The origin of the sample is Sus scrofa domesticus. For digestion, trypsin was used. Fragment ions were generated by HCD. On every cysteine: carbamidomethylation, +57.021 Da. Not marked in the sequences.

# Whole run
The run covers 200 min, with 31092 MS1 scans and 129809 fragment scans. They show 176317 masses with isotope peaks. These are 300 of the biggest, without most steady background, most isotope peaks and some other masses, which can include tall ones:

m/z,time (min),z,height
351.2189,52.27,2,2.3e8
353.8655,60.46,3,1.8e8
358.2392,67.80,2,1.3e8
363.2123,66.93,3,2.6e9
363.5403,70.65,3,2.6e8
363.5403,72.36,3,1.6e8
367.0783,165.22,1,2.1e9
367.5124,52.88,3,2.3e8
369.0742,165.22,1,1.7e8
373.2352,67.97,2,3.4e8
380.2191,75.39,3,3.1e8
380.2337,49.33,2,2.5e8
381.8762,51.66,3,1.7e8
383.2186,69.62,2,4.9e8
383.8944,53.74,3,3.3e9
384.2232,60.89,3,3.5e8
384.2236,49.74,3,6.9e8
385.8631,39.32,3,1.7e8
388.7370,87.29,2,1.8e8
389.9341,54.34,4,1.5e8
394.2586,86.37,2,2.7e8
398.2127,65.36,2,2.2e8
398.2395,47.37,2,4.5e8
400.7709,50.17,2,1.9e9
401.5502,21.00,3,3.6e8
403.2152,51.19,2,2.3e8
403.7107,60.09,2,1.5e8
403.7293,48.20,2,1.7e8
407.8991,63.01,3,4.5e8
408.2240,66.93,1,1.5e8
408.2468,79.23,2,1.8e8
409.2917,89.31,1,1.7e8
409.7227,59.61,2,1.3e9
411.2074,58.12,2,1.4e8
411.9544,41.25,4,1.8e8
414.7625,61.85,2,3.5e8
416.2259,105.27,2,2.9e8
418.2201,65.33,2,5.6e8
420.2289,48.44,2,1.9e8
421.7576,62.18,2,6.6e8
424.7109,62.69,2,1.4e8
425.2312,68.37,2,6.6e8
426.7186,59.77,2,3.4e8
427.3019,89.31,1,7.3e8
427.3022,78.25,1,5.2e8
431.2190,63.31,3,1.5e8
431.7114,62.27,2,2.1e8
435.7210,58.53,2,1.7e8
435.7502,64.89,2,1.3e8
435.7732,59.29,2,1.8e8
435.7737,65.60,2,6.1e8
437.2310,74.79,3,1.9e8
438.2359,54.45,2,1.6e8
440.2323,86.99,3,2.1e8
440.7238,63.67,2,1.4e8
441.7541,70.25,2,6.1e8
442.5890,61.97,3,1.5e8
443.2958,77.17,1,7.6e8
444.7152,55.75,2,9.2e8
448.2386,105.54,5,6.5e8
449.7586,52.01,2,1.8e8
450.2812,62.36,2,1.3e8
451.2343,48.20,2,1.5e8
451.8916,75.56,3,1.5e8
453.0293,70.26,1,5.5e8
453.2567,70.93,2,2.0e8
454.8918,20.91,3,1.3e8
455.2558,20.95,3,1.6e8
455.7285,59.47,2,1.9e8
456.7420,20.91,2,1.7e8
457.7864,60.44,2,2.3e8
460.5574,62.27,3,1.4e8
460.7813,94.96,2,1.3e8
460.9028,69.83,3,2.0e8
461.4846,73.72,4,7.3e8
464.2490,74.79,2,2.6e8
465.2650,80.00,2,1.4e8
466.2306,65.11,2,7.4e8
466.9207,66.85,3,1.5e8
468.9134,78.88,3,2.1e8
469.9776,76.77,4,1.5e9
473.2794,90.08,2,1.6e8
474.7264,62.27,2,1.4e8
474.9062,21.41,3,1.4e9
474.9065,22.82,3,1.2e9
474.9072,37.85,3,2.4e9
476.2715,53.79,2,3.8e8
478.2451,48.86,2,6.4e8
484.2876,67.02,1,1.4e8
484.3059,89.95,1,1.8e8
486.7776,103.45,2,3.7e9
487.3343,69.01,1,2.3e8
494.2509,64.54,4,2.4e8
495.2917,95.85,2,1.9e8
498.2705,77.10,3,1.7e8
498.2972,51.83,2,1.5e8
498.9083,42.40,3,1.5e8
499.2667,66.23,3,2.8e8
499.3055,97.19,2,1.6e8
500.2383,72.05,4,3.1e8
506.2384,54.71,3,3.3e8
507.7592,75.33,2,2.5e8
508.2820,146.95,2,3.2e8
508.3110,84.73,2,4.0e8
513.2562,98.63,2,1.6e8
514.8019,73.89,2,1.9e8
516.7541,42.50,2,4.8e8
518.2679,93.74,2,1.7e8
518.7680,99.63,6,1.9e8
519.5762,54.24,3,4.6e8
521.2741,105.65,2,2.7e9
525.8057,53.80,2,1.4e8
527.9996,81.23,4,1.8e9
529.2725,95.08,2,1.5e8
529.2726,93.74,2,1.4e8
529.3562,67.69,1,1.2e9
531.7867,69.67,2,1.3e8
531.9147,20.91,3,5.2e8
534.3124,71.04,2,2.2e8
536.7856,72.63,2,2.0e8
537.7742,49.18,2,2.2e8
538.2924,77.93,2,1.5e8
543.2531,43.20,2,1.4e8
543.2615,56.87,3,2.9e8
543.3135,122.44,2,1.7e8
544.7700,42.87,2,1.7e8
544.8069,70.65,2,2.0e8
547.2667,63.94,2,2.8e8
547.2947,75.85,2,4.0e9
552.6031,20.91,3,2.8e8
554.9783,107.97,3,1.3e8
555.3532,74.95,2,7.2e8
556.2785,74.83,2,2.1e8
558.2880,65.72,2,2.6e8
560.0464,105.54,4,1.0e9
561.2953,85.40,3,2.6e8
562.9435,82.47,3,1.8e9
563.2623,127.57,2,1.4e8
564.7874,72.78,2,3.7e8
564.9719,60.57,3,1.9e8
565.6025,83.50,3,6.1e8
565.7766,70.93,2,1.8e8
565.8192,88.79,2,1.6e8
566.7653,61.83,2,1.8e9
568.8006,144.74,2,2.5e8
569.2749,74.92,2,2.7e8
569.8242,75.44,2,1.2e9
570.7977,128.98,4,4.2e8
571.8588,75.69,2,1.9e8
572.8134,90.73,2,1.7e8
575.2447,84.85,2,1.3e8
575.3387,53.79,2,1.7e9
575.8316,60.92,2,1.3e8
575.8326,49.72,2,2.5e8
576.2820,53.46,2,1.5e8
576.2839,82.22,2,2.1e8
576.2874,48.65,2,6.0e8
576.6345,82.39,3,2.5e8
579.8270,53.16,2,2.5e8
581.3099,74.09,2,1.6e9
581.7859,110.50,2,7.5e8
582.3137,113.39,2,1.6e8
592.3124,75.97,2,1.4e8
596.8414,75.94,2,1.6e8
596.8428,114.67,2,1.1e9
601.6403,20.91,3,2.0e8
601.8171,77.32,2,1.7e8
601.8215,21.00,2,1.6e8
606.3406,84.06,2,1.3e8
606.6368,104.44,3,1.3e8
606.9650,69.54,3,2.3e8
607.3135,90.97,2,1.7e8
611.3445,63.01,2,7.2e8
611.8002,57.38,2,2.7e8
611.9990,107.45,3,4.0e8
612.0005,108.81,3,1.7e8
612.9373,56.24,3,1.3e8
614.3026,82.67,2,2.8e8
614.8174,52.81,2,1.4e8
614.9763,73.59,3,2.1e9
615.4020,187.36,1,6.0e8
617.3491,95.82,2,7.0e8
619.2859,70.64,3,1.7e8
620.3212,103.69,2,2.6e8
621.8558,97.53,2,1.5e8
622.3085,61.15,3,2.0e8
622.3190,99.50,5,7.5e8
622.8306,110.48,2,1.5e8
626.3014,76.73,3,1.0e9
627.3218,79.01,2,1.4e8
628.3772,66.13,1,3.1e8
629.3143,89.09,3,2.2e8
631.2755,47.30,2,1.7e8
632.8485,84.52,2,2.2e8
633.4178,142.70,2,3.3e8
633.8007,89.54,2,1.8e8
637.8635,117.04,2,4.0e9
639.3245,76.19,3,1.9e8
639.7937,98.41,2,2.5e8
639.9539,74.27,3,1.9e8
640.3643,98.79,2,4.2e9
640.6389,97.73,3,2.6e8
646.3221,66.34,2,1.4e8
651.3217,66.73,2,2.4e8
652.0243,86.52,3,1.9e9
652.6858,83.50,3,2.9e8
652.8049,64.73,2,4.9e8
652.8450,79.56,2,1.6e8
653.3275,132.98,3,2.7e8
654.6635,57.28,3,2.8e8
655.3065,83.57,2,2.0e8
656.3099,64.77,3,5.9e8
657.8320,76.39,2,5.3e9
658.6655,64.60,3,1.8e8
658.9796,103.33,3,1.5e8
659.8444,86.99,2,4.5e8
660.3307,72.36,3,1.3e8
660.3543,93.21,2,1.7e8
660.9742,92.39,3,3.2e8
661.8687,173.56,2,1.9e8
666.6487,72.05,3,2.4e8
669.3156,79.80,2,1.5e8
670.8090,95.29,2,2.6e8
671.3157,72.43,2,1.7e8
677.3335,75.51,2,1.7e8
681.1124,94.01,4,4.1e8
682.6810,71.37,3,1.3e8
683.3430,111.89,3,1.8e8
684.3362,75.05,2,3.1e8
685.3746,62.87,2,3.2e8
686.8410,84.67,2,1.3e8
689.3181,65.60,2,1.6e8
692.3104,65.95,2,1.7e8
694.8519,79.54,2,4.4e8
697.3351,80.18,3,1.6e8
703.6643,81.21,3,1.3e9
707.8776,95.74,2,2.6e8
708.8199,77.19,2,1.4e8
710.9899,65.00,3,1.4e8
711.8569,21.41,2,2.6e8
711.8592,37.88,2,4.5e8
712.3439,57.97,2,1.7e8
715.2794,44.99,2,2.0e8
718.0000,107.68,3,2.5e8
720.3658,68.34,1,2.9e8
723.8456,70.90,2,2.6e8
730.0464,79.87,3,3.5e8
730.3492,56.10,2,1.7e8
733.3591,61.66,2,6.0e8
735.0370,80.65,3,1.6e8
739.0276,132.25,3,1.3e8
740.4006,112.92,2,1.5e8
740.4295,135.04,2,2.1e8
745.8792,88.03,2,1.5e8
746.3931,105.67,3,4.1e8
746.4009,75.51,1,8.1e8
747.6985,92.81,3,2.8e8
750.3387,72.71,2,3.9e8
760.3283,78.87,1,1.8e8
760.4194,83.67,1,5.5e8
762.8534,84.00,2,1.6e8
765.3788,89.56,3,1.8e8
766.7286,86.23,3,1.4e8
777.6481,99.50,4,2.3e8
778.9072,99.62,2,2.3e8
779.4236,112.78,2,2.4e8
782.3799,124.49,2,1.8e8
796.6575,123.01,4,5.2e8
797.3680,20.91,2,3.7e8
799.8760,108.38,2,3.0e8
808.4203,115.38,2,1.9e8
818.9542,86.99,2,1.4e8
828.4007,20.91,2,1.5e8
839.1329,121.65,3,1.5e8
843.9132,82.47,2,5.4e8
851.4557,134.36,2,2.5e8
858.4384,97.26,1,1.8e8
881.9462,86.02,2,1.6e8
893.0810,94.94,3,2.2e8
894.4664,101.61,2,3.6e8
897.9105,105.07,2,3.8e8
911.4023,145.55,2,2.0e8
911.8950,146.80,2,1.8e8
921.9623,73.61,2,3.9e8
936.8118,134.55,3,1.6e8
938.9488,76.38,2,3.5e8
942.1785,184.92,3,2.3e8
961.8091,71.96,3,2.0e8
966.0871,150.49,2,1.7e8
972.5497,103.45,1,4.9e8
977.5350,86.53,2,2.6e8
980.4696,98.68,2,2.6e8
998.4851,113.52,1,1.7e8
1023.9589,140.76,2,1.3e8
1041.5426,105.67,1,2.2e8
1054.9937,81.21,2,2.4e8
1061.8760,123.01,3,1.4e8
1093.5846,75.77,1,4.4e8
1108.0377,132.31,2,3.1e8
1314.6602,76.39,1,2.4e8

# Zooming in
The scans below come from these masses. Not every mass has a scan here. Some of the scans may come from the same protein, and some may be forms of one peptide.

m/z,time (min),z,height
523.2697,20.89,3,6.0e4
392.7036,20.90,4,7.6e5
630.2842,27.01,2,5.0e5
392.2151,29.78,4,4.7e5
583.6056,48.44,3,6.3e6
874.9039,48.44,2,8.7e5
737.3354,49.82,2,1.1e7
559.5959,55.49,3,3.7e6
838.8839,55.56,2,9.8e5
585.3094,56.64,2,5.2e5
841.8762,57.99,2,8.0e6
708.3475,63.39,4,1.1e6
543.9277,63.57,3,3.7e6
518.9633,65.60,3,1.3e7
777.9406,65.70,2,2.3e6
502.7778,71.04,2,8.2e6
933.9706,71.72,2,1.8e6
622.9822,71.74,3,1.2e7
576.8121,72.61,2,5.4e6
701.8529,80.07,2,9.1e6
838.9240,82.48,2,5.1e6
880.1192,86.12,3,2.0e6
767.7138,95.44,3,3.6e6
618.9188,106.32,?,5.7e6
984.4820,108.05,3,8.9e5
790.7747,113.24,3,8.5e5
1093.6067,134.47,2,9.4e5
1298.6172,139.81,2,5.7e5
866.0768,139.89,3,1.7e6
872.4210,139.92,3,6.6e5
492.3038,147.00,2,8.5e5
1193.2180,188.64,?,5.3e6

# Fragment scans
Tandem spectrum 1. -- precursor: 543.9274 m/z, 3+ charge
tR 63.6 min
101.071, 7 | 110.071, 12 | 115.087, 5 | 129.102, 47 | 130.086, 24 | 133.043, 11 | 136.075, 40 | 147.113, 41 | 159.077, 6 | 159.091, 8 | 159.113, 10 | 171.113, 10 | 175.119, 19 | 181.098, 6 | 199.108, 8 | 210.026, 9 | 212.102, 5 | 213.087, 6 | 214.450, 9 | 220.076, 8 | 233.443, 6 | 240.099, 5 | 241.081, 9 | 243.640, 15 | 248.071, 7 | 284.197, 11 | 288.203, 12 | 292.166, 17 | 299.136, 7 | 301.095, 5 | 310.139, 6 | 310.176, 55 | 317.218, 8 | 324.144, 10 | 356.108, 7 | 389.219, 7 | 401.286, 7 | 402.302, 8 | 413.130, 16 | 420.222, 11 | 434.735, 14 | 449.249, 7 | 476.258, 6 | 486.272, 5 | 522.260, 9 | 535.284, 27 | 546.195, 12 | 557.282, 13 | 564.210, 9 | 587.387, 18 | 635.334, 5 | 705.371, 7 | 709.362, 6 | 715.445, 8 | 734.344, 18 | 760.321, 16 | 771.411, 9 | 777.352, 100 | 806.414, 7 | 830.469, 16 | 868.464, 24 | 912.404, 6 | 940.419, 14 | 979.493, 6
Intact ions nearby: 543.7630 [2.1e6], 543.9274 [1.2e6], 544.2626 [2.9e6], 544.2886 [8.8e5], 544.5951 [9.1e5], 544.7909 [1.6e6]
Assignment: CSATGSPTPTIHWSK
Certainty: 0.99
Also possible: -
Peak annotations: imm. H at 110.071, y1-H2O at 129.102, y1-NH3 at 130.086, a1 at 133.043, y1 at 147.113, imm. W at 159.091, a2 at 220.076, b2 at 248.071, b3-H2O at 301.095, y3 at 420.222, y7^2+ at 434.735, PTIH internal at 449.249, y8-H2O^2+ at 476.258, b6-H2O at 546.195, y4 at 557.282, b6 at 564.210, y6 at 771.411, y7 at 868.464

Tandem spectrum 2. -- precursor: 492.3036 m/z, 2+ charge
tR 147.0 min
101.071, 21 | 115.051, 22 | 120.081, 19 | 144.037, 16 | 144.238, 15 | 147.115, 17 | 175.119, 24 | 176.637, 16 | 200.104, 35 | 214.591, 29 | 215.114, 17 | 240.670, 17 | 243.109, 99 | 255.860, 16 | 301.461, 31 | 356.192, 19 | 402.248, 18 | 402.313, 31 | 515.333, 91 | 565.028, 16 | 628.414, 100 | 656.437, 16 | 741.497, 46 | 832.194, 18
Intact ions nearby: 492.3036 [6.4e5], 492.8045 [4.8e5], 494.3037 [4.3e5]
Assignment: (carb)-AQILGGILR
Certainty: 0.85
Also possible: -
Peak annotations: imm. Q at 101.071, b1 at 115.051, y1 at 175.119, a2 at 215.114, b2 at 243.109, b3 at 356.192, y5 at 515.333, y6 at 628.414, y7 at 741.497

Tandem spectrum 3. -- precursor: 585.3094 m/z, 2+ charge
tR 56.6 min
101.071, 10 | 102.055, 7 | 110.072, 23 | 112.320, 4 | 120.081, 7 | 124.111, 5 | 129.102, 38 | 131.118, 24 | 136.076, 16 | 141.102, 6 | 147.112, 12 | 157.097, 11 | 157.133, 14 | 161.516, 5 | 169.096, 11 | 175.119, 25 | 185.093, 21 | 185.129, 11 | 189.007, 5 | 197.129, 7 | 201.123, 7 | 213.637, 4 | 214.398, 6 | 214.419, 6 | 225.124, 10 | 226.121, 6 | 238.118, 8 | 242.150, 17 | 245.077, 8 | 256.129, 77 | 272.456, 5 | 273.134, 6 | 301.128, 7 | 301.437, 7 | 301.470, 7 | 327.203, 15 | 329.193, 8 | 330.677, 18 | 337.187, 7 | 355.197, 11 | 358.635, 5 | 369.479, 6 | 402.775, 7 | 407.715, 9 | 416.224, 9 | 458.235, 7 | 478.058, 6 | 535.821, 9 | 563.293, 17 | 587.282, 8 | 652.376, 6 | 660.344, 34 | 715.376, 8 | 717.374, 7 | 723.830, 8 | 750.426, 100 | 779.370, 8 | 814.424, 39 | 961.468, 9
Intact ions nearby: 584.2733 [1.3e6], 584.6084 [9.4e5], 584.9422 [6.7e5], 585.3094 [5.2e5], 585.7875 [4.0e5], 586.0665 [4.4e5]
Assignment: SPAVPGGAM(ox)PIR with an M+1 precursor
Certainty: 0.70
Also possible: SPAVPGGAMP(ox)IR with an M+1 precursor 0.25
Peak annotations (best match): a2 at 157.097, y1 at 175.119, b2 at 185.093, b3-H2O at 238.118, b3 at 256.129, a4 at 327.203, y6^2+ at 330.677, b4-H2O at 337.187, b4 at 355.197, y8^2+ at 407.715, y6 at 660.344, y7 at 717.374, y8-CH4SO at 750.426, y8 at 814.424

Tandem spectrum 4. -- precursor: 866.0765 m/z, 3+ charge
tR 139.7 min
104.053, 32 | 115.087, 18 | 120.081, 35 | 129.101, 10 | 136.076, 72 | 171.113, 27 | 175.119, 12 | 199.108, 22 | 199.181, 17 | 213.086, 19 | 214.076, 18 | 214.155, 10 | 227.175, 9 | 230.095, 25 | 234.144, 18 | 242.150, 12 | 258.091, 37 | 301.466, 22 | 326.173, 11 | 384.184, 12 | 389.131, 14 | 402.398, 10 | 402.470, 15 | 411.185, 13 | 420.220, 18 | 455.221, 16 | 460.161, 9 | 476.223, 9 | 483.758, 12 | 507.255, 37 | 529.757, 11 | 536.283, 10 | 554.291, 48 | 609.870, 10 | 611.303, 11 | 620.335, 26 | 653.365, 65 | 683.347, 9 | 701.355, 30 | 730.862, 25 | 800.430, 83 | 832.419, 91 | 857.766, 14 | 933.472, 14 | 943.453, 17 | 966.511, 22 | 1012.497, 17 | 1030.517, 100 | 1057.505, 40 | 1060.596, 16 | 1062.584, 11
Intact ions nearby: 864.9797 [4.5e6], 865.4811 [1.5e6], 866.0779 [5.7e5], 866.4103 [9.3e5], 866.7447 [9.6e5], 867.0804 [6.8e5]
Assignment: VPAGSAAVFPCMASGYPTPDISWSK
Certainty: 0.90
Also possible: -
Peak annotations: imm. M at 104.053, imm. F at 120.081, y1-H2O at 129.101, imm. Y at 136.076, AV internal at 171.113, PT internal at 199.108, PD internal at 213.086, PC-CO internal at 230.095, y2 at 234.144, AAV internal at 242.150, PC internal at 258.091, PAGSA internal at 384.184, PCM internal at 389.131, PTPD internal at 411.185, y3 at 420.220, PAGSAA internal at 455.221, y4 at 507.255, b7-H2O at 536.283, b7 at 554.291, PTPDIS internal at 611.303, y5 at 620.335, b8 at 653.365, b9 at 800.430, y7 at 832.419, y8 at 933.472, y9-H2O at 1012.497, y9 at 1030.517, b11 at 1057.505

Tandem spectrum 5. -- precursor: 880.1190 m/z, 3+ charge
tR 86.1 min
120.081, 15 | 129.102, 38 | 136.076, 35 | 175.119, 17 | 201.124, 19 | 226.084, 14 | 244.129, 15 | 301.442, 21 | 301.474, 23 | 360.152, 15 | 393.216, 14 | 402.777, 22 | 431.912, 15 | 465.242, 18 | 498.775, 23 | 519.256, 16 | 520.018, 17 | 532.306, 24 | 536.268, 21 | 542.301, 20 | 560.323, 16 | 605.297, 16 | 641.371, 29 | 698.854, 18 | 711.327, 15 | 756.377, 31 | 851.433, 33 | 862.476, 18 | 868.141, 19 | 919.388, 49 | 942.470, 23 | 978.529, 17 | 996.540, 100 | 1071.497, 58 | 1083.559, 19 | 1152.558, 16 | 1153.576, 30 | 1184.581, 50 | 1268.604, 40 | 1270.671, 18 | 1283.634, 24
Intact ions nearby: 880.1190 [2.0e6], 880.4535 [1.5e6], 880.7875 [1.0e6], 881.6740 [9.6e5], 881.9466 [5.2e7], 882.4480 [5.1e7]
Assignment: RGSIQVDGEELVSGQSPGPNVAVNTK
Certainty: 0.90
Also possible: -
Peak annotations: y1-H2O at 129.102, VSG internal at 244.129, PGPNV internal at 465.242, y10^2+ at 498.775, y5 at 532.306, b5 at 542.301, b6 at 641.371, b9 at 942.470, y10-H2O at 978.529, y10 at 996.540, b10 at 1071.497, y11 at 1083.559, b11 at 1184.581, b12 at 1283.634

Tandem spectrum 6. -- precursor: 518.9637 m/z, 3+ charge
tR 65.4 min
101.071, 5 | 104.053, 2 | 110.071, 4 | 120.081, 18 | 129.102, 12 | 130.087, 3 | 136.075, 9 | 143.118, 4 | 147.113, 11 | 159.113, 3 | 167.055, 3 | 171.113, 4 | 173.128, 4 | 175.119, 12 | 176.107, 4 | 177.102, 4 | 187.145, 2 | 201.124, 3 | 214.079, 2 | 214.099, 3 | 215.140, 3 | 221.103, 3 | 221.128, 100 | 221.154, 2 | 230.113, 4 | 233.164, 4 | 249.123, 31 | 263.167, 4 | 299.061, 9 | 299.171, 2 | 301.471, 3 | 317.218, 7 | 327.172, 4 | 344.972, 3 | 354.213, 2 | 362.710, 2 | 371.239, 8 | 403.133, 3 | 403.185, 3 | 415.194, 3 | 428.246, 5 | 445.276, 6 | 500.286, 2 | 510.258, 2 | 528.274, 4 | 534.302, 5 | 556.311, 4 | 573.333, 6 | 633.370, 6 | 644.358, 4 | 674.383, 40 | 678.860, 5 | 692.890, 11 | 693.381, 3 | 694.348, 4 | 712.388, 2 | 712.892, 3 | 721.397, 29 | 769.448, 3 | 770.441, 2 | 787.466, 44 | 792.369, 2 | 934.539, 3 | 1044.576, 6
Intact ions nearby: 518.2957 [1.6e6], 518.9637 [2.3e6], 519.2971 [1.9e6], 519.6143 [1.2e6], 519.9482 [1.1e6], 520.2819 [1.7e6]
Assignment: LGPSRPQSVVYPVR
Certainty: 0.99
Also possible: -
Peak annotations: imm. Q at 101.071, imm. Y at 136.075, a2 at 143.118, b2 at 171.113, y1 at 175.119, y3-NH3 at 354.213, y3 at 371.239, y4 at 534.302, y5 at 633.370, y11^2+ at 644.358, y12^2+ at 692.890, y13-H2O^2+ at 712.388, y13-NH3^2+ at 712.892, y13^2+ at 721.397, y9 at 1044.576
Likely also present: TFITQQGIK (2+, m/z 518.30): y1 at 147.113, b2 at 249.123, y3 at 317.218, y4 at 445.276, y5 at 573.333, y6 at 674.383, y7 at 787.466, y8 at 934.539

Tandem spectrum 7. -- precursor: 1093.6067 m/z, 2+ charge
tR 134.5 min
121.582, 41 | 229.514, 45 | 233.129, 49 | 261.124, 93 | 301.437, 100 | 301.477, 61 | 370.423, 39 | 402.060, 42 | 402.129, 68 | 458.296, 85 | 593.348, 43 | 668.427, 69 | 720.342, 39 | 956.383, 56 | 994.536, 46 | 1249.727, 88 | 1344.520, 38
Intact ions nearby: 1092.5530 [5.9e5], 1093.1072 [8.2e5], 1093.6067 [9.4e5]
Assignment: VVPYFTQTPHSFLPLPTIK with an M+1 precursor
Certainty: 0.55
Also possible: -
Peak annotations: y4 at 458.296, y6 at 668.427, y11 at 1249.727

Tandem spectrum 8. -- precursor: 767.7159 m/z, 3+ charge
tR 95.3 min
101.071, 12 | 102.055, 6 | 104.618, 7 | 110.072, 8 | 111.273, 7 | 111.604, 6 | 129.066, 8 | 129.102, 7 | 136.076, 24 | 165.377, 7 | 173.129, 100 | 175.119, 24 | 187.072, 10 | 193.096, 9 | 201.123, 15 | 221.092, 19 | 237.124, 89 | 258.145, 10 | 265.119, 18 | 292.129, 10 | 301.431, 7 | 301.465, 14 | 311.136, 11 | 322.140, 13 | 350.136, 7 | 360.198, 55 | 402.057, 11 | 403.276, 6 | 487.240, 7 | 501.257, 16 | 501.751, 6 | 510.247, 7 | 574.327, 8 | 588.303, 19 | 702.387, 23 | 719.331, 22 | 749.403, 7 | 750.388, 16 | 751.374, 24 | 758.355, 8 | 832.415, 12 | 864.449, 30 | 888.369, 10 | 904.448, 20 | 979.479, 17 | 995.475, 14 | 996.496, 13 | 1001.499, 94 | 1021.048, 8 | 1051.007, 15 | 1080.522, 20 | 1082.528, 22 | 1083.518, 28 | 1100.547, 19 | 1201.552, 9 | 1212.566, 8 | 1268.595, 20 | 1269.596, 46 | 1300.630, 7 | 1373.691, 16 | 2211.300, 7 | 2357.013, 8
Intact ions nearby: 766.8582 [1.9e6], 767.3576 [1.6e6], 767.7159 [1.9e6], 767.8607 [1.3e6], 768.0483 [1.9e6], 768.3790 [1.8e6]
Assignment: SIGASVEFHCIVPSDQGTQLR
Certainty: 0.90
Also possible: -
Peak annotations: imm. Q at 101.071, imm. E at 102.055, imm. H at 110.072, a2 at 173.129, y1 at 175.119, b2 at 201.123, b3 at 258.145, y9^2+ at 501.257, HCIV internal at 510.247, y5 at 574.327, y6 at 702.387, y8 at 904.448, y9 at 1001.499, y19^2+ at 1051.007, b11 at 1201.552, b12 at 1300.630, y12 at 1373.691

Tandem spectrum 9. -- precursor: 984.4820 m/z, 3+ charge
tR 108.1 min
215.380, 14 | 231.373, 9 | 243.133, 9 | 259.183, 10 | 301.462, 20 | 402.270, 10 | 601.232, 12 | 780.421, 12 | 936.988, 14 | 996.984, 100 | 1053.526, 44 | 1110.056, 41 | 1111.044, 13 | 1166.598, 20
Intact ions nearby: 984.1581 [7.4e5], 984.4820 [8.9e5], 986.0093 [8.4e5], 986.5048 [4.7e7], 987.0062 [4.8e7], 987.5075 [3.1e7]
Assignment: LEN(deam)NM(ox)LLLPSVRPQDAGTYVCTATNR with an M+1 precursor
Certainty: 0.30
Also possible: LENN(deam)M(ox)LLLPSVRPQDAGTYVCTATNR with an M+1 precursor 0.25; LENNM(ox)LLLPSVRPQDAGTYVCTATNR with an M+2 precursor 0.05
Peak annotations (best match): b2 at 243.133, b5-H2O at 601.232, y18^2+ at 996.984, y19^2+ at 1053.526, y20^2+ at 1110.056, y21^2+ at 1166.598

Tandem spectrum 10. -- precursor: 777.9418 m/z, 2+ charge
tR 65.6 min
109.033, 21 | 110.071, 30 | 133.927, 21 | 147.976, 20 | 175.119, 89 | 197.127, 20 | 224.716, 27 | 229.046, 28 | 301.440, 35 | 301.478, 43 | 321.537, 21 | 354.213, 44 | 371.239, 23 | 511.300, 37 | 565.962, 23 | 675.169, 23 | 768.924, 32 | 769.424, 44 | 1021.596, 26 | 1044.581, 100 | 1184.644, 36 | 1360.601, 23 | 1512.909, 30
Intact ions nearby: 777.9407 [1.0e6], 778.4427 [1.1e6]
Same neutral mass as scan 6, in a different charge state and at about the same time. Shared peaks include scan 6's y1, y3 and y9.
Assignment: LGPSRPQSVVYPVR
Certainty: 0.90
Also possible: -
Peak annotations: y1 at 175.119, PV internal at 197.127, y3-NH3 at 354.213, y3 at 371.239, b5 at 511.300, precursor-NH3^2+ at 769.424, y9 at 1044.581, b11 at 1184.644

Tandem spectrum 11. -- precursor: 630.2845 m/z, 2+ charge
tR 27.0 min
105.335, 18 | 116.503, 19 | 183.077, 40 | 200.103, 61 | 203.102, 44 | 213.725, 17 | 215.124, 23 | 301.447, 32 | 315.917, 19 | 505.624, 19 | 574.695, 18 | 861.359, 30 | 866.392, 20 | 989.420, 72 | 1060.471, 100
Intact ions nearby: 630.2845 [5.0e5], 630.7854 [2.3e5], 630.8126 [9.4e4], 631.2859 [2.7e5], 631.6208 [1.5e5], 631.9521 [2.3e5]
Assignment: AQAGANMRPCPS
Certainty: 0.90
Also possible: -
Peak annotations: b2-NH3 at 183.077, b2 at 200.103, y2 at 203.102, y7 at 861.359, y9 at 989.420, y10 at 1060.471

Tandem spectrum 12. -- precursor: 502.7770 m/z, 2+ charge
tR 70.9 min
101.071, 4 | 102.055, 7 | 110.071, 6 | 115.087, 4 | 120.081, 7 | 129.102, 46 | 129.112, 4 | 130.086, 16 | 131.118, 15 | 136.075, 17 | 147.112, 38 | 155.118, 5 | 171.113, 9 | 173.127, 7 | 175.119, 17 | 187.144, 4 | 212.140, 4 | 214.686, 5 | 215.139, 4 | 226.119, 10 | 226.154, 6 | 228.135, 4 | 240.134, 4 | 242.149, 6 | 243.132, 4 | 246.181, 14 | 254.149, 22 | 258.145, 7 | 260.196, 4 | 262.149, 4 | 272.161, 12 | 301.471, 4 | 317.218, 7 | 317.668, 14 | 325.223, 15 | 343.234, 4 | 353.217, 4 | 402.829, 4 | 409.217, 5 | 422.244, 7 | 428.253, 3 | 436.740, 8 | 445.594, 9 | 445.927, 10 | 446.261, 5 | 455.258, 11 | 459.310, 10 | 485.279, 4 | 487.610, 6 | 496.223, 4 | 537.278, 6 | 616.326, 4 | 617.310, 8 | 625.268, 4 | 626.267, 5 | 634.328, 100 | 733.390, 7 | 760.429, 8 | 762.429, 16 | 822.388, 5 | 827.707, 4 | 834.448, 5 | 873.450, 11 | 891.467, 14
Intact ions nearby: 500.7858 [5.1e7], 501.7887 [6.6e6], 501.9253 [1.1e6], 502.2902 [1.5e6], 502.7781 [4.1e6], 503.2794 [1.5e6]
Assignment: LGTVPQFSR
Certainty: 0.99
Also possible: -
Peak annotations: imm. Q at 101.071, imm. F at 120.081, imm. R at 129.112, b2 at 171.113, y1 at 175.119, GTV-H2O internal at 240.134, b3-H2O at 254.149, GTV internal at 258.145, y2 at 262.149, b3 at 272.161, y5^2+ at 317.668, b4-H2O at 353.217, y3 at 409.217, y4 at 537.278, y5-H2O at 616.326, y5-NH3 at 617.310, y5 at 634.328, y6 at 733.390, y7 at 834.448, y8-H2O at 873.450, y8 at 891.467

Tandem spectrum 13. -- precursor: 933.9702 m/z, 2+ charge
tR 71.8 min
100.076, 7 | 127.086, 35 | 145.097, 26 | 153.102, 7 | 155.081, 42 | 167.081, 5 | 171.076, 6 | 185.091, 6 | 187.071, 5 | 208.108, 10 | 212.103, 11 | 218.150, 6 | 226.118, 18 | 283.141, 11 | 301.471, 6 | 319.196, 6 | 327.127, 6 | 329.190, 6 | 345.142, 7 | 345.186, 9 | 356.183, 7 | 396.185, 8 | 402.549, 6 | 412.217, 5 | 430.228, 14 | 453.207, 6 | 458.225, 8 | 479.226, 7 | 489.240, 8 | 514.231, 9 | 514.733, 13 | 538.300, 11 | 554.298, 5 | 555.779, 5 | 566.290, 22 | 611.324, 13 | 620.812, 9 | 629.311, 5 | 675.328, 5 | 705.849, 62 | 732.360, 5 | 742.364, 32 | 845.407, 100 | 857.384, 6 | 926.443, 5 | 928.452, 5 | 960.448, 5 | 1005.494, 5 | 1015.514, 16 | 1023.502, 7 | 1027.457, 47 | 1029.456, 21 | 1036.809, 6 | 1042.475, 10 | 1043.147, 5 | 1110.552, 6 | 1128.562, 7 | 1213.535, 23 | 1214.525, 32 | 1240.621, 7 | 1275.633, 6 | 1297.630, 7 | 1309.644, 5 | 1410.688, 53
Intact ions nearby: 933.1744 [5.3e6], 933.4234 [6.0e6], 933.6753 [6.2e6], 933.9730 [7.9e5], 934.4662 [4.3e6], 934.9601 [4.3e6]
Assignment: SQSVRPGTDVTFICTAK
Certainty: 0.90
Also possible: -
Peak annotations: y2 at 218.150, y3 at 319.196, y4 at 479.226, b11-H2O^2+ at 555.779, b12-H2O^2+ at 629.311, b9 at 928.452, b11-H2O at 1110.552, b11 at 1128.562, b12 at 1275.633, y12 at 1309.644

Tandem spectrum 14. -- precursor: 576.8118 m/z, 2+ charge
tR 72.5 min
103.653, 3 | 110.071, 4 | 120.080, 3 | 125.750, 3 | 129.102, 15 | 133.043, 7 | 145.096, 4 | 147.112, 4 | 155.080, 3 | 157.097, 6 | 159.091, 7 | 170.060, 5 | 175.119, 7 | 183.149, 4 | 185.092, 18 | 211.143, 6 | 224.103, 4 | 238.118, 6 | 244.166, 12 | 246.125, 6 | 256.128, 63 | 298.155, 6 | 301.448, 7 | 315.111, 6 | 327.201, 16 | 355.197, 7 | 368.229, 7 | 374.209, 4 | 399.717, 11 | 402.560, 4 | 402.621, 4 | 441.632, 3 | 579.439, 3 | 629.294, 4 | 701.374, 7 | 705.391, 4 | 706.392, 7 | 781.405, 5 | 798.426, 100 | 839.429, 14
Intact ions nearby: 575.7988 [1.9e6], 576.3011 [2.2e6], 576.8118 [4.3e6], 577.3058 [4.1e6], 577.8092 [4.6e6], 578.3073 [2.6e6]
Assignment: SPAVPGGAMPIR
Certainty: 0.90
Also possible: -
Peak annotations: PG internal at 155.080, a2 at 157.097, y1 at 175.119, PI-CO internal at 183.149, b2 at 185.092, PI internal at 211.143, b3-H2O at 238.118, b3 at 256.128, a4 at 327.201, b4 at 355.197, y3-NH3 at 368.229, y8^2+ at 399.717, y7 at 701.374, y8-NH3 at 781.405, y8 at 798.426

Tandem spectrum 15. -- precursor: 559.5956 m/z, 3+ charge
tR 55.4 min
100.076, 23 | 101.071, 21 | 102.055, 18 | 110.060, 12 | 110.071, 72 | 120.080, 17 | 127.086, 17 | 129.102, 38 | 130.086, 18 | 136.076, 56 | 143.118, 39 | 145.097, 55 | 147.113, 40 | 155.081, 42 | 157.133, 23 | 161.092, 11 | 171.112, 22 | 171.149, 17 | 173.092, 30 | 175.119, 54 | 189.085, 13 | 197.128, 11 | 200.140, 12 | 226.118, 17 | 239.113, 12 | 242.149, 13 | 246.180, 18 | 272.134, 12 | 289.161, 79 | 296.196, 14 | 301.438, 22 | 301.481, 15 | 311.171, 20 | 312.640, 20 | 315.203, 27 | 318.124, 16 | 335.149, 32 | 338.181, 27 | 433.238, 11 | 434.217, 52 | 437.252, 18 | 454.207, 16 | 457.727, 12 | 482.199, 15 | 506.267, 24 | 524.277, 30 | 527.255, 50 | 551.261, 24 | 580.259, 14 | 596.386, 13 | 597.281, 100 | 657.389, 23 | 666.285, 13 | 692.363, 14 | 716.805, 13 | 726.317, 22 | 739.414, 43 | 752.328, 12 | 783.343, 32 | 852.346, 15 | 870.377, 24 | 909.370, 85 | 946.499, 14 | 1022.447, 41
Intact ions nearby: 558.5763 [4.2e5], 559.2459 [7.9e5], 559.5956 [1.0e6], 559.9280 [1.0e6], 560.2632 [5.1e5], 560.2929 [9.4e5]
Assignment: LSHVSPADSGEYVCR
Certainty: 0.99
Also possible: -
Peak annotations: imm. E at 102.055, imm. H at 110.071, imm. Y at 136.076, y1 at 175.119, b6^2+ at 311.171, y2-NH3 at 318.124, y2 at 335.149, b3 at 338.181, y3 at 434.217, b4 at 437.252, b5-H2O at 506.267, b5 at 524.277, y4-NH3 at 580.259, y4 at 597.281, b7 at 692.363, y5 at 726.317, y6 at 783.343, y7 at 870.377

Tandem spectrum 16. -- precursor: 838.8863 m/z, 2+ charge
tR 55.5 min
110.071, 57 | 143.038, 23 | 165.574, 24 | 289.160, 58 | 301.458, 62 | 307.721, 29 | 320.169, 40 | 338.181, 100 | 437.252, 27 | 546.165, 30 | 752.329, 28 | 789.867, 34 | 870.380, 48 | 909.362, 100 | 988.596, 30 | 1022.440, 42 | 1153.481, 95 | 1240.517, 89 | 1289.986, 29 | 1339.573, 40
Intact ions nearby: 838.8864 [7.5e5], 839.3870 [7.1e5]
The same neutral mass as scan 15, in a different charge state and at about the same time. Recurring here: that scan's b3, b4 and y7.
Assignment: LSHVSPADSGEYVCR
Certainty: 0.90
Also possible: -
Peak annotations: imm. H at 110.071, b3-H2O at 320.169, b3 at 338.181, b4 at 437.252, y7 at 870.380, y10 at 1153.481, y11 at 1240.517, y12 at 1339.573

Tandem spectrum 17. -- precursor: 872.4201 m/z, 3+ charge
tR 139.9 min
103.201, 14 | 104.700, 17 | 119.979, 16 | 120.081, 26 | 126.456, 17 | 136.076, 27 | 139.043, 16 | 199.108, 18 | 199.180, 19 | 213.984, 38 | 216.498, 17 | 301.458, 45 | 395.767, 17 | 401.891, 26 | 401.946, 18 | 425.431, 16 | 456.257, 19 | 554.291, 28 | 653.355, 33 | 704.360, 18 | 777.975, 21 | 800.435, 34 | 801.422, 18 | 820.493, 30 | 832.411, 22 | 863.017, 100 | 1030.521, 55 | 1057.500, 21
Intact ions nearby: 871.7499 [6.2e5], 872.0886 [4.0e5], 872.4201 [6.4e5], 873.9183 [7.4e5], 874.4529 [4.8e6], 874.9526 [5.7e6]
Assignment: VPAGSAAVFPCM(ox)ASGYPTPDISWSK with an M+3 precursor
Certainty: 0.60
Also possible: VPAGSAAVFP(ox)CMASGYPTPDISWSK with an M+3 precursor 0.20
Peak annotations (best match): imm. F at 120.081, imm. Y at 136.076, b7 at 554.291, b8 at 653.355, b9 at 800.435, y7 at 832.411, y9 at 1030.521, b11 at 1057.500

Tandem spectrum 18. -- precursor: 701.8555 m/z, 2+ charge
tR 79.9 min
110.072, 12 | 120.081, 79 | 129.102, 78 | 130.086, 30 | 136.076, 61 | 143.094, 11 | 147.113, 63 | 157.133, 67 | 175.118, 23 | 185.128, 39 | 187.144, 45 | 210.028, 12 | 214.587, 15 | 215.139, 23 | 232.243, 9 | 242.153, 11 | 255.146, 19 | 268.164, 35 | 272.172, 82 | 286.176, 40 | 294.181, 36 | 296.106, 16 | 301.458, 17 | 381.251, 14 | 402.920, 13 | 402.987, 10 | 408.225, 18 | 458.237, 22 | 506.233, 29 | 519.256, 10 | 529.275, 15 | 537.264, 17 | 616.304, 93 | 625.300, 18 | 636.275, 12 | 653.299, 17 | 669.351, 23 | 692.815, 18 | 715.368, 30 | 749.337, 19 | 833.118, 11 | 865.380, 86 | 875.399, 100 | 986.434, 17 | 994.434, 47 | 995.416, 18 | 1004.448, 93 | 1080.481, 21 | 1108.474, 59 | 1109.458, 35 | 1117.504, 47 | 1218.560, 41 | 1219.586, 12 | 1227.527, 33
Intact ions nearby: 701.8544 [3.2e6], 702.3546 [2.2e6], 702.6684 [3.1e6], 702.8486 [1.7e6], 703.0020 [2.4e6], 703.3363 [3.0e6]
Assignment: AITLECVSAGEPR
Certainty: 0.99
Also possible: -
Peak annotations: a2 at 157.133, y1 at 175.118, b2 at 185.128, IT-CO internal at 187.144, IT internal at 215.139, y2-NH3 at 255.146, b3-H2O at 268.164, y2 at 272.172, b3 at 286.176, b4-H2O at 381.251, y4 at 458.237, y5 at 529.275, y6 at 616.304, y7 at 715.368, y8 at 875.399, y9-H2O at 986.434, y9 at 1004.448, y11 at 1218.560

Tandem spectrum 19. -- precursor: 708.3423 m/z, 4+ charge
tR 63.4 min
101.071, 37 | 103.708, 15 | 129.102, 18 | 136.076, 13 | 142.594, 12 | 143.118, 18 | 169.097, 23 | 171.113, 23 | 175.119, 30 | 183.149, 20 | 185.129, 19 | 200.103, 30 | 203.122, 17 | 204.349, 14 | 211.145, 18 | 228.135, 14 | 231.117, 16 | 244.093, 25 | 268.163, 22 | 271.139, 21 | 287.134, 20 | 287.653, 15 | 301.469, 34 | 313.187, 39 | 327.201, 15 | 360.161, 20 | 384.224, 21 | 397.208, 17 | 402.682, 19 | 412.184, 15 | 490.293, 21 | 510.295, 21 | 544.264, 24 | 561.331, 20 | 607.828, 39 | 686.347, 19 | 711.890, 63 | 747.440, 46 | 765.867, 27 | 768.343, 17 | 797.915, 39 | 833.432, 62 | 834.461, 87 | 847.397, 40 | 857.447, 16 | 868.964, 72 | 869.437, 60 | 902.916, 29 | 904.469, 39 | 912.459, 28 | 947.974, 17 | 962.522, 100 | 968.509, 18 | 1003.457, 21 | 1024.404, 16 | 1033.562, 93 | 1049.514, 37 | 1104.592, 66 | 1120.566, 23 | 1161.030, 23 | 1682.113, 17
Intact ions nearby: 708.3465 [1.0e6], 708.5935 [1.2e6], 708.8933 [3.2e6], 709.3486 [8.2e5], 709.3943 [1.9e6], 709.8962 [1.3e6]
Assignment: LPAVEPSDQAQYLCHAHSSAGQHVAR with an M+1 precursor
Certainty: 0.80
Also possible: -
Peak annotations: imm. Q at 101.071, imm. Y at 136.076, y1 at 175.119, a2 at 183.149, b2 at 211.145, b5 at 510.295, y14^2+ at 765.867, y15^2+ at 847.397, y16-NH3^2+ at 902.916, y9 at 912.459, y10 at 1049.514, y11 at 1120.566

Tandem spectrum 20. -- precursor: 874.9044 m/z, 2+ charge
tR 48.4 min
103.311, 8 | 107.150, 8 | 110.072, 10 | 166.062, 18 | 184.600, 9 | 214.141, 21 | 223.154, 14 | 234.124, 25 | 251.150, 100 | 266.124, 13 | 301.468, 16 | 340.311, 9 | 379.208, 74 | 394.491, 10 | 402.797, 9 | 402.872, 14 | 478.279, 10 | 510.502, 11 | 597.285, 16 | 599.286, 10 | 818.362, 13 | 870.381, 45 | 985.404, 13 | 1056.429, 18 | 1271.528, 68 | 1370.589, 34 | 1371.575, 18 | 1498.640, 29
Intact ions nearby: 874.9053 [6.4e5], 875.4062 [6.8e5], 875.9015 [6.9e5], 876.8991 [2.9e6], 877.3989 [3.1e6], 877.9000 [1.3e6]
Assignment: LHQVSQADSGEYVCR
Certainty: 0.99
Also possible: -
Peak annotations: imm. H at 110.072, a2 at 223.154, b2 at 251.150, HQ internal at 266.124, b3 at 379.208, b4 at 478.279, y4 at 597.285, y14^2+ at 818.362, y7 at 870.381, y8 at 985.404, y9 at 1056.429, y11 at 1271.528, y12 at 1370.589, y13 at 1498.640

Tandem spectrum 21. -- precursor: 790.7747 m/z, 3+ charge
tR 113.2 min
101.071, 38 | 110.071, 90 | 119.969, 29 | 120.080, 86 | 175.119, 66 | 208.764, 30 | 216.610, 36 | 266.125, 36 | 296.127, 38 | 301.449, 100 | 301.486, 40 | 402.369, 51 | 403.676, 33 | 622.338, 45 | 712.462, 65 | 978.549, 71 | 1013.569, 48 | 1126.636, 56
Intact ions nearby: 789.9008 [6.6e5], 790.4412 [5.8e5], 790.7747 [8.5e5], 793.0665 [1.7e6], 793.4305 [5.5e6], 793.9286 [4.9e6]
Assignment: LRSPLPWQHQLEGDTLIIPR with an M+1 precursor
Certainty: 0.90
Also possible: -
Peak annotations: imm. Q at 101.071, imm. H at 110.071, y1 at 175.119, QH internal at 266.125, b10^2+ at 622.338, y6 at 712.462, b8 at 978.549, y9 at 1013.569, y10 at 1126.636

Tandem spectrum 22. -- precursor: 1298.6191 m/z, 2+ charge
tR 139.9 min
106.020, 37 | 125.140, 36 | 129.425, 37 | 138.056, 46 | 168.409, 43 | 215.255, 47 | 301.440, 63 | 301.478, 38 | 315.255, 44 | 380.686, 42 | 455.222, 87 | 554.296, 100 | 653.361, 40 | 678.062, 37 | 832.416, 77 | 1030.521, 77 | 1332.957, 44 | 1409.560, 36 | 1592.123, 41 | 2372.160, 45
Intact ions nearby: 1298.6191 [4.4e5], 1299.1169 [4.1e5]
The same neutral mass as scan 4, at another charge and at about the same time. The peaks in common include scan 4's b7, b8, y7 and y9.
Assignment: VPAGSAAVFPCMASGYPTPDISWSK
Certainty: 0.60
Also possible: -
Peak annotations: PAGSAA internal at 455.222, b7 at 554.296, b8 at 653.361, y7 at 832.416, y9 at 1030.521

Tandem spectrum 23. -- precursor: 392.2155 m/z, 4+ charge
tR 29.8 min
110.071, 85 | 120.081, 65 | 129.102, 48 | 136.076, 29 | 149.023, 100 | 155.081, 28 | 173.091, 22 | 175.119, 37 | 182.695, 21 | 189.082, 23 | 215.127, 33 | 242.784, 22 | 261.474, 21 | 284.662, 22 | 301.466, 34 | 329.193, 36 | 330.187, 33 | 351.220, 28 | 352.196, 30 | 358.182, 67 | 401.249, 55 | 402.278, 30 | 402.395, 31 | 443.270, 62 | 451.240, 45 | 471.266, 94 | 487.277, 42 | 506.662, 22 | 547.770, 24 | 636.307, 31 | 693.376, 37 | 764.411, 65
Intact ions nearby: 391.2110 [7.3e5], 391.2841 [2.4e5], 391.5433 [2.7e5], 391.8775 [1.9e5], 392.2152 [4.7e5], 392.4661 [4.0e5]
Assignment: RGGSLPPHAQVHGPR
Certainty: 0.99
Also possible: -
Peak annotations: imm. H at 110.071, y1 at 175.119, b6^2+ at 284.662, y3 at 329.193, a4 at 330.187, b4 at 358.182, a5 at 443.270, y8^2+ at 451.240, b5 at 471.266, y6 at 693.376, y7 at 764.411

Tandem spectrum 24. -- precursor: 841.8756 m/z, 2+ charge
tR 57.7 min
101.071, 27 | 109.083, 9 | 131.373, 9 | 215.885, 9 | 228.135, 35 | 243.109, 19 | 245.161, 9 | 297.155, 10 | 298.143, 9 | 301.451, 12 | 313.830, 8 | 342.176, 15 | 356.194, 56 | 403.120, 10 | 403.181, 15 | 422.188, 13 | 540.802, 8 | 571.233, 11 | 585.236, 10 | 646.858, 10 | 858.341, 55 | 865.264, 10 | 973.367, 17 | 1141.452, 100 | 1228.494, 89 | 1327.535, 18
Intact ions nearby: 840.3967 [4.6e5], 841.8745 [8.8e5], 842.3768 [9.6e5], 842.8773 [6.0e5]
Assignment: LNQVSPADSGEYSCR
Certainty: 0.99
Also possible: -
Peak annotations: imm. Q at 101.071, b2 at 228.135, NQ internal at 243.109, NQV internal at 342.176, b3 at 356.194, y3 at 422.188, y10^2+ at 571.233, y4 at 585.236, y7 at 858.341, y8 at 973.367, y10 at 1141.452, y11 at 1228.494, y12 at 1327.535

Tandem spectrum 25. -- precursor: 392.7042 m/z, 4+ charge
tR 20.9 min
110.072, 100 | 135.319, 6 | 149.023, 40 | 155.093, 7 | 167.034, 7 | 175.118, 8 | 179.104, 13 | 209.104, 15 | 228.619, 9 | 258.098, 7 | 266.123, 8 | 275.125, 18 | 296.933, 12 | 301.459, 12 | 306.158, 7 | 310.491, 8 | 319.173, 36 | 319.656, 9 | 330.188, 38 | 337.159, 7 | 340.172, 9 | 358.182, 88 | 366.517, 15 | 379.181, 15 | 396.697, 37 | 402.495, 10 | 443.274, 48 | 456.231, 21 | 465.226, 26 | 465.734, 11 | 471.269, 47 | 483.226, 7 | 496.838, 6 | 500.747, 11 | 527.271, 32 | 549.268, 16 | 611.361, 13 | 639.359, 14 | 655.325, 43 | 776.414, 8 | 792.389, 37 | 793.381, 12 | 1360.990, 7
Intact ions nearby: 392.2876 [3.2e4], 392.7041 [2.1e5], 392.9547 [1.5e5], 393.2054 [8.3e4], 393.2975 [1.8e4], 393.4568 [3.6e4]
Assignment: RGGSLPAHHQAHGSR
Certainty: 0.99
Also possible: -
Peak annotations: imm. H at 110.072, y1 at 175.118, AH internal at 209.104, y4^2+ at 228.619, HQ internal at 266.123, HH internal at 275.125, PAH internal at 306.158, y8^3+ at 310.491, y3 at 319.173, y6-NH3^2+ at 319.656, a4 at 330.188, HQA internal at 337.159, b4-H2O at 340.172, b4 at 358.182, y10^3+ at 366.517, y7^2+ at 396.697, a5 at 443.274, y4 at 456.231, y8^2+ at 465.226, b5 at 471.269, y9^2+ at 500.747, y5 at 527.271, y10^2+ at 549.268, a7 at 611.361, b7 at 639.359, y6 at 655.325, b8 at 776.414, y7 at 792.389

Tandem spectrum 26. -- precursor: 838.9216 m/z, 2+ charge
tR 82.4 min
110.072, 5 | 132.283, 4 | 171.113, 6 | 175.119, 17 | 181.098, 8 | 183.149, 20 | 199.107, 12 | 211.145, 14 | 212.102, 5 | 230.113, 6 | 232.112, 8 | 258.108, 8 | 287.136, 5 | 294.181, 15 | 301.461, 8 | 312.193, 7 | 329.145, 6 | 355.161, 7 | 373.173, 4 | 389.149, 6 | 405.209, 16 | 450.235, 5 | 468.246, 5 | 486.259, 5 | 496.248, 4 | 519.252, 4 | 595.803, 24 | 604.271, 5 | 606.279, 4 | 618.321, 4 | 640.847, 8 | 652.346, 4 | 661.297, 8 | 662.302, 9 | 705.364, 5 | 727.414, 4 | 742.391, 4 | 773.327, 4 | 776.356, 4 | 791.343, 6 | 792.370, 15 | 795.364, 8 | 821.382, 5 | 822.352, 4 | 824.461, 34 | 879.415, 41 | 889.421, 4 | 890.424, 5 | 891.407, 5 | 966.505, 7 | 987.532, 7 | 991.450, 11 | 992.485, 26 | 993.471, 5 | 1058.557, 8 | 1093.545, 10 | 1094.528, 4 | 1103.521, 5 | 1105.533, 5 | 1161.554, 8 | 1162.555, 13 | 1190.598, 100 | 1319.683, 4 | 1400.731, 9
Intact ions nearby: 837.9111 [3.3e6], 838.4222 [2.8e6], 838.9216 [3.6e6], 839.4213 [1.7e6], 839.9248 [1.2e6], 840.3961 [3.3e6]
Assignment: SSTPLPTISSSVENTR with an M+1 precursor
Certainty: 0.90
Also possible: -
Peak annotations: TP-CO internal at 171.113, y1 at 175.119, TP-H2O internal at 181.098, PL-CO internal at 183.149, TP internal at 199.107, PL internal at 211.145, b3-H2O at 258.108, TPL-H2O internal at 294.181, TPL internal at 312.193, b4-H2O at 355.161, b4 at 373.173, b5-H2O at 468.246, b5 at 486.259, y4 at 519.252, y11^2+ at 595.803, y5 at 618.321, y12^2+ at 652.346, y14-H2O^2+ at 742.391, y8 at 879.415, y9 at 992.485, y10 at 1093.545, y11 at 1190.598, y13 at 1400.731

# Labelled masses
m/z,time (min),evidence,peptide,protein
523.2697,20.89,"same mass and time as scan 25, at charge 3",RGGSLPAHHQAHGSR,Basement membrane-specific heparan sulfate proteoglycan core protein (A0A480WWH8)
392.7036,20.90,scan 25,RGGSLPAHHQAHGSR,Basement membrane-specific heparan sulfate proteoglycan core protein (A0A480WWH8)
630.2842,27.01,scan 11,AQAGANMRPCPS,Basement membrane-specific heparan sulfate proteoglycan core protein (A0A480WWH8)
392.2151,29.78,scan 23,RGGSLPPHAQVHGPR,Basement membrane-specific heparan sulfate proteoglycan core protein (A0A480WWH8)
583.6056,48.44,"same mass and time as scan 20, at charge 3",LHQVSQADSGEYVCR,Basement membrane-specific heparan sulfate proteoglycan core protein (A0A480WWH8)
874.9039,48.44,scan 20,LHQVSQADSGEYVCR,Basement membrane-specific heparan sulfate proteoglycan core protein (A0A480WWH8)
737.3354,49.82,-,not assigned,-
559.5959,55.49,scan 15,LSHVSPADSGEYVCR,Basement membrane-specific heparan sulfate proteoglycan core protein (A0A480WWH8)
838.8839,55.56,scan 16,LSHVSPADSGEYVCR,Basement membrane-specific heparan sulfate proteoglycan core protein (A0A480WWH8)
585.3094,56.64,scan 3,SPAVPGGAM(ox)PIR with an M+1 precursor (site uncertain),Basement membrane-specific heparan sulfate proteoglycan core protein (A0A480WWH8)
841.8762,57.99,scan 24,LNQVSPADSGEYSCR,Basement membrane-specific heparan sulfate proteoglycan core protein (A0A480WWH8)
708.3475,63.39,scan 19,LPAVEPSDQAQYLCHAHSSAGQHVAR with an M+1 precursor (uncertain),"Basement membrane-specific heparan sulfate proteoglycan core protein (A0A480WWH8), if the peptide is right"
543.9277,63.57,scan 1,CSATGSPTPTIHWSK,Basement membrane-specific heparan sulfate proteoglycan core protein (A0A480WWH8)
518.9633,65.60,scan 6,LGPSRPQSVVYPVR,Basement membrane-specific heparan sulfate proteoglycan core protein (A0A480WWH8)
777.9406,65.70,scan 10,LGPSRPQSVVYPVR,Basement membrane-specific heparan sulfate proteoglycan core protein (A0A480WWH8)
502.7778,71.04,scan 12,LGTVPQFSR,Basement membrane-specific heparan sulfate proteoglycan core protein (A0A480WWH8)
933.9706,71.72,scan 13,SQSVRPGTDVTFICTAK,Basement membrane-specific heparan sulfate proteoglycan core protein (A0A480WWH8)
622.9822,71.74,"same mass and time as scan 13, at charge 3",SQSVRPGTDVTFICTAK,Basement membrane-specific heparan sulfate proteoglycan core protein (A0A480WWH8)
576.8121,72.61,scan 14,SPAVPGGAMPIR,Basement membrane-specific heparan sulfate proteoglycan core protein (A0A480WWH8)
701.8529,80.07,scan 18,AITLECVSAGEPR,Basement membrane-specific heparan sulfate proteoglycan core protein (A0A480WWH8)
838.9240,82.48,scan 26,SSTPLPTISSSVENTR with an M+1 precursor,Thymopoietin isoform alpha (A0A480K8F1)
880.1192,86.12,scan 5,RGSIQVDGEELVSGQSPGPNVAVNTK,Basement membrane-specific heparan sulfate proteoglycan core protein (A0A480WWH8)
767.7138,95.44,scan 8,SIGASVEFHCIVPSDQGTQLR,Basement membrane-specific heparan sulfate proteoglycan core protein (A0A480WWH8)
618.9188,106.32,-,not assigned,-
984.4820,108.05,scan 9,LEN(deam)NM(ox)LLLPSVRPQDAGTYVCTATNR with an M+1 precursor (only a guess),"Basement membrane-specific heparan sulfate proteoglycan core protein (A0A480WWH8), if the peptide is right"
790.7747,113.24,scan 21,LRSPLPWQHQLEGDTLIIPR with an M+1 precursor,Basement membrane-specific heparan sulfate proteoglycan core protein (A0A480WWH8)
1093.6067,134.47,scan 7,VVPYFTQTPHSFLPLPTIK with an M+1 precursor (uncertain),"Basement membrane-specific heparan sulfate proteoglycan core protein (A0A480WWH8), if the peptide is right"
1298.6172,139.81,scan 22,VPAGSAAVFPCMASGYPTPDISWSK (uncertain),"Basement membrane-specific heparan sulfate proteoglycan core protein (A0A480WWH8), if the peptide is right"
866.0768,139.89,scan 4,VPAGSAAVFPCMASGYPTPDISWSK,Basement membrane-specific heparan sulfate proteoglycan core protein (A0A480WWH8)
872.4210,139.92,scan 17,VPAGSAAVFPCM(ox)ASGYPTPDISWSK with an M+3 precursor (site uncertain),Basement membrane-specific heparan sulfate proteoglycan core protein (A0A480WWH8)
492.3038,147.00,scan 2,(carb)-AQILGGILR,Basement membrane-specific heparan sulfate proteoglycan core protein (A0A480WWH8)
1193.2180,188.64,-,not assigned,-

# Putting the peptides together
- Scans 1, 2, 3, 4, 5, 6, 8, 10, 11, 12, 13, 14, 15, 16, 17, 18, 20, 21, 23, 24 and 25: 17 peptides of Basement membrane-specific heparan sulfate proteoglycan core protein (A0A480WWH8). These scans cover residues 189-197, 1784-1800, 1915-1923, 2092-2106, 2109-2123, 2537-2550, 2732-2743, 2776-2790, 2893-2907, 2991-3005, 3142-3154, 3245-3279, 3424-3444, 3598-3622, 4316-4341 and 4392-4403 of its 4403 residues. Scans 7, 9, 19 and 22 may belong here too.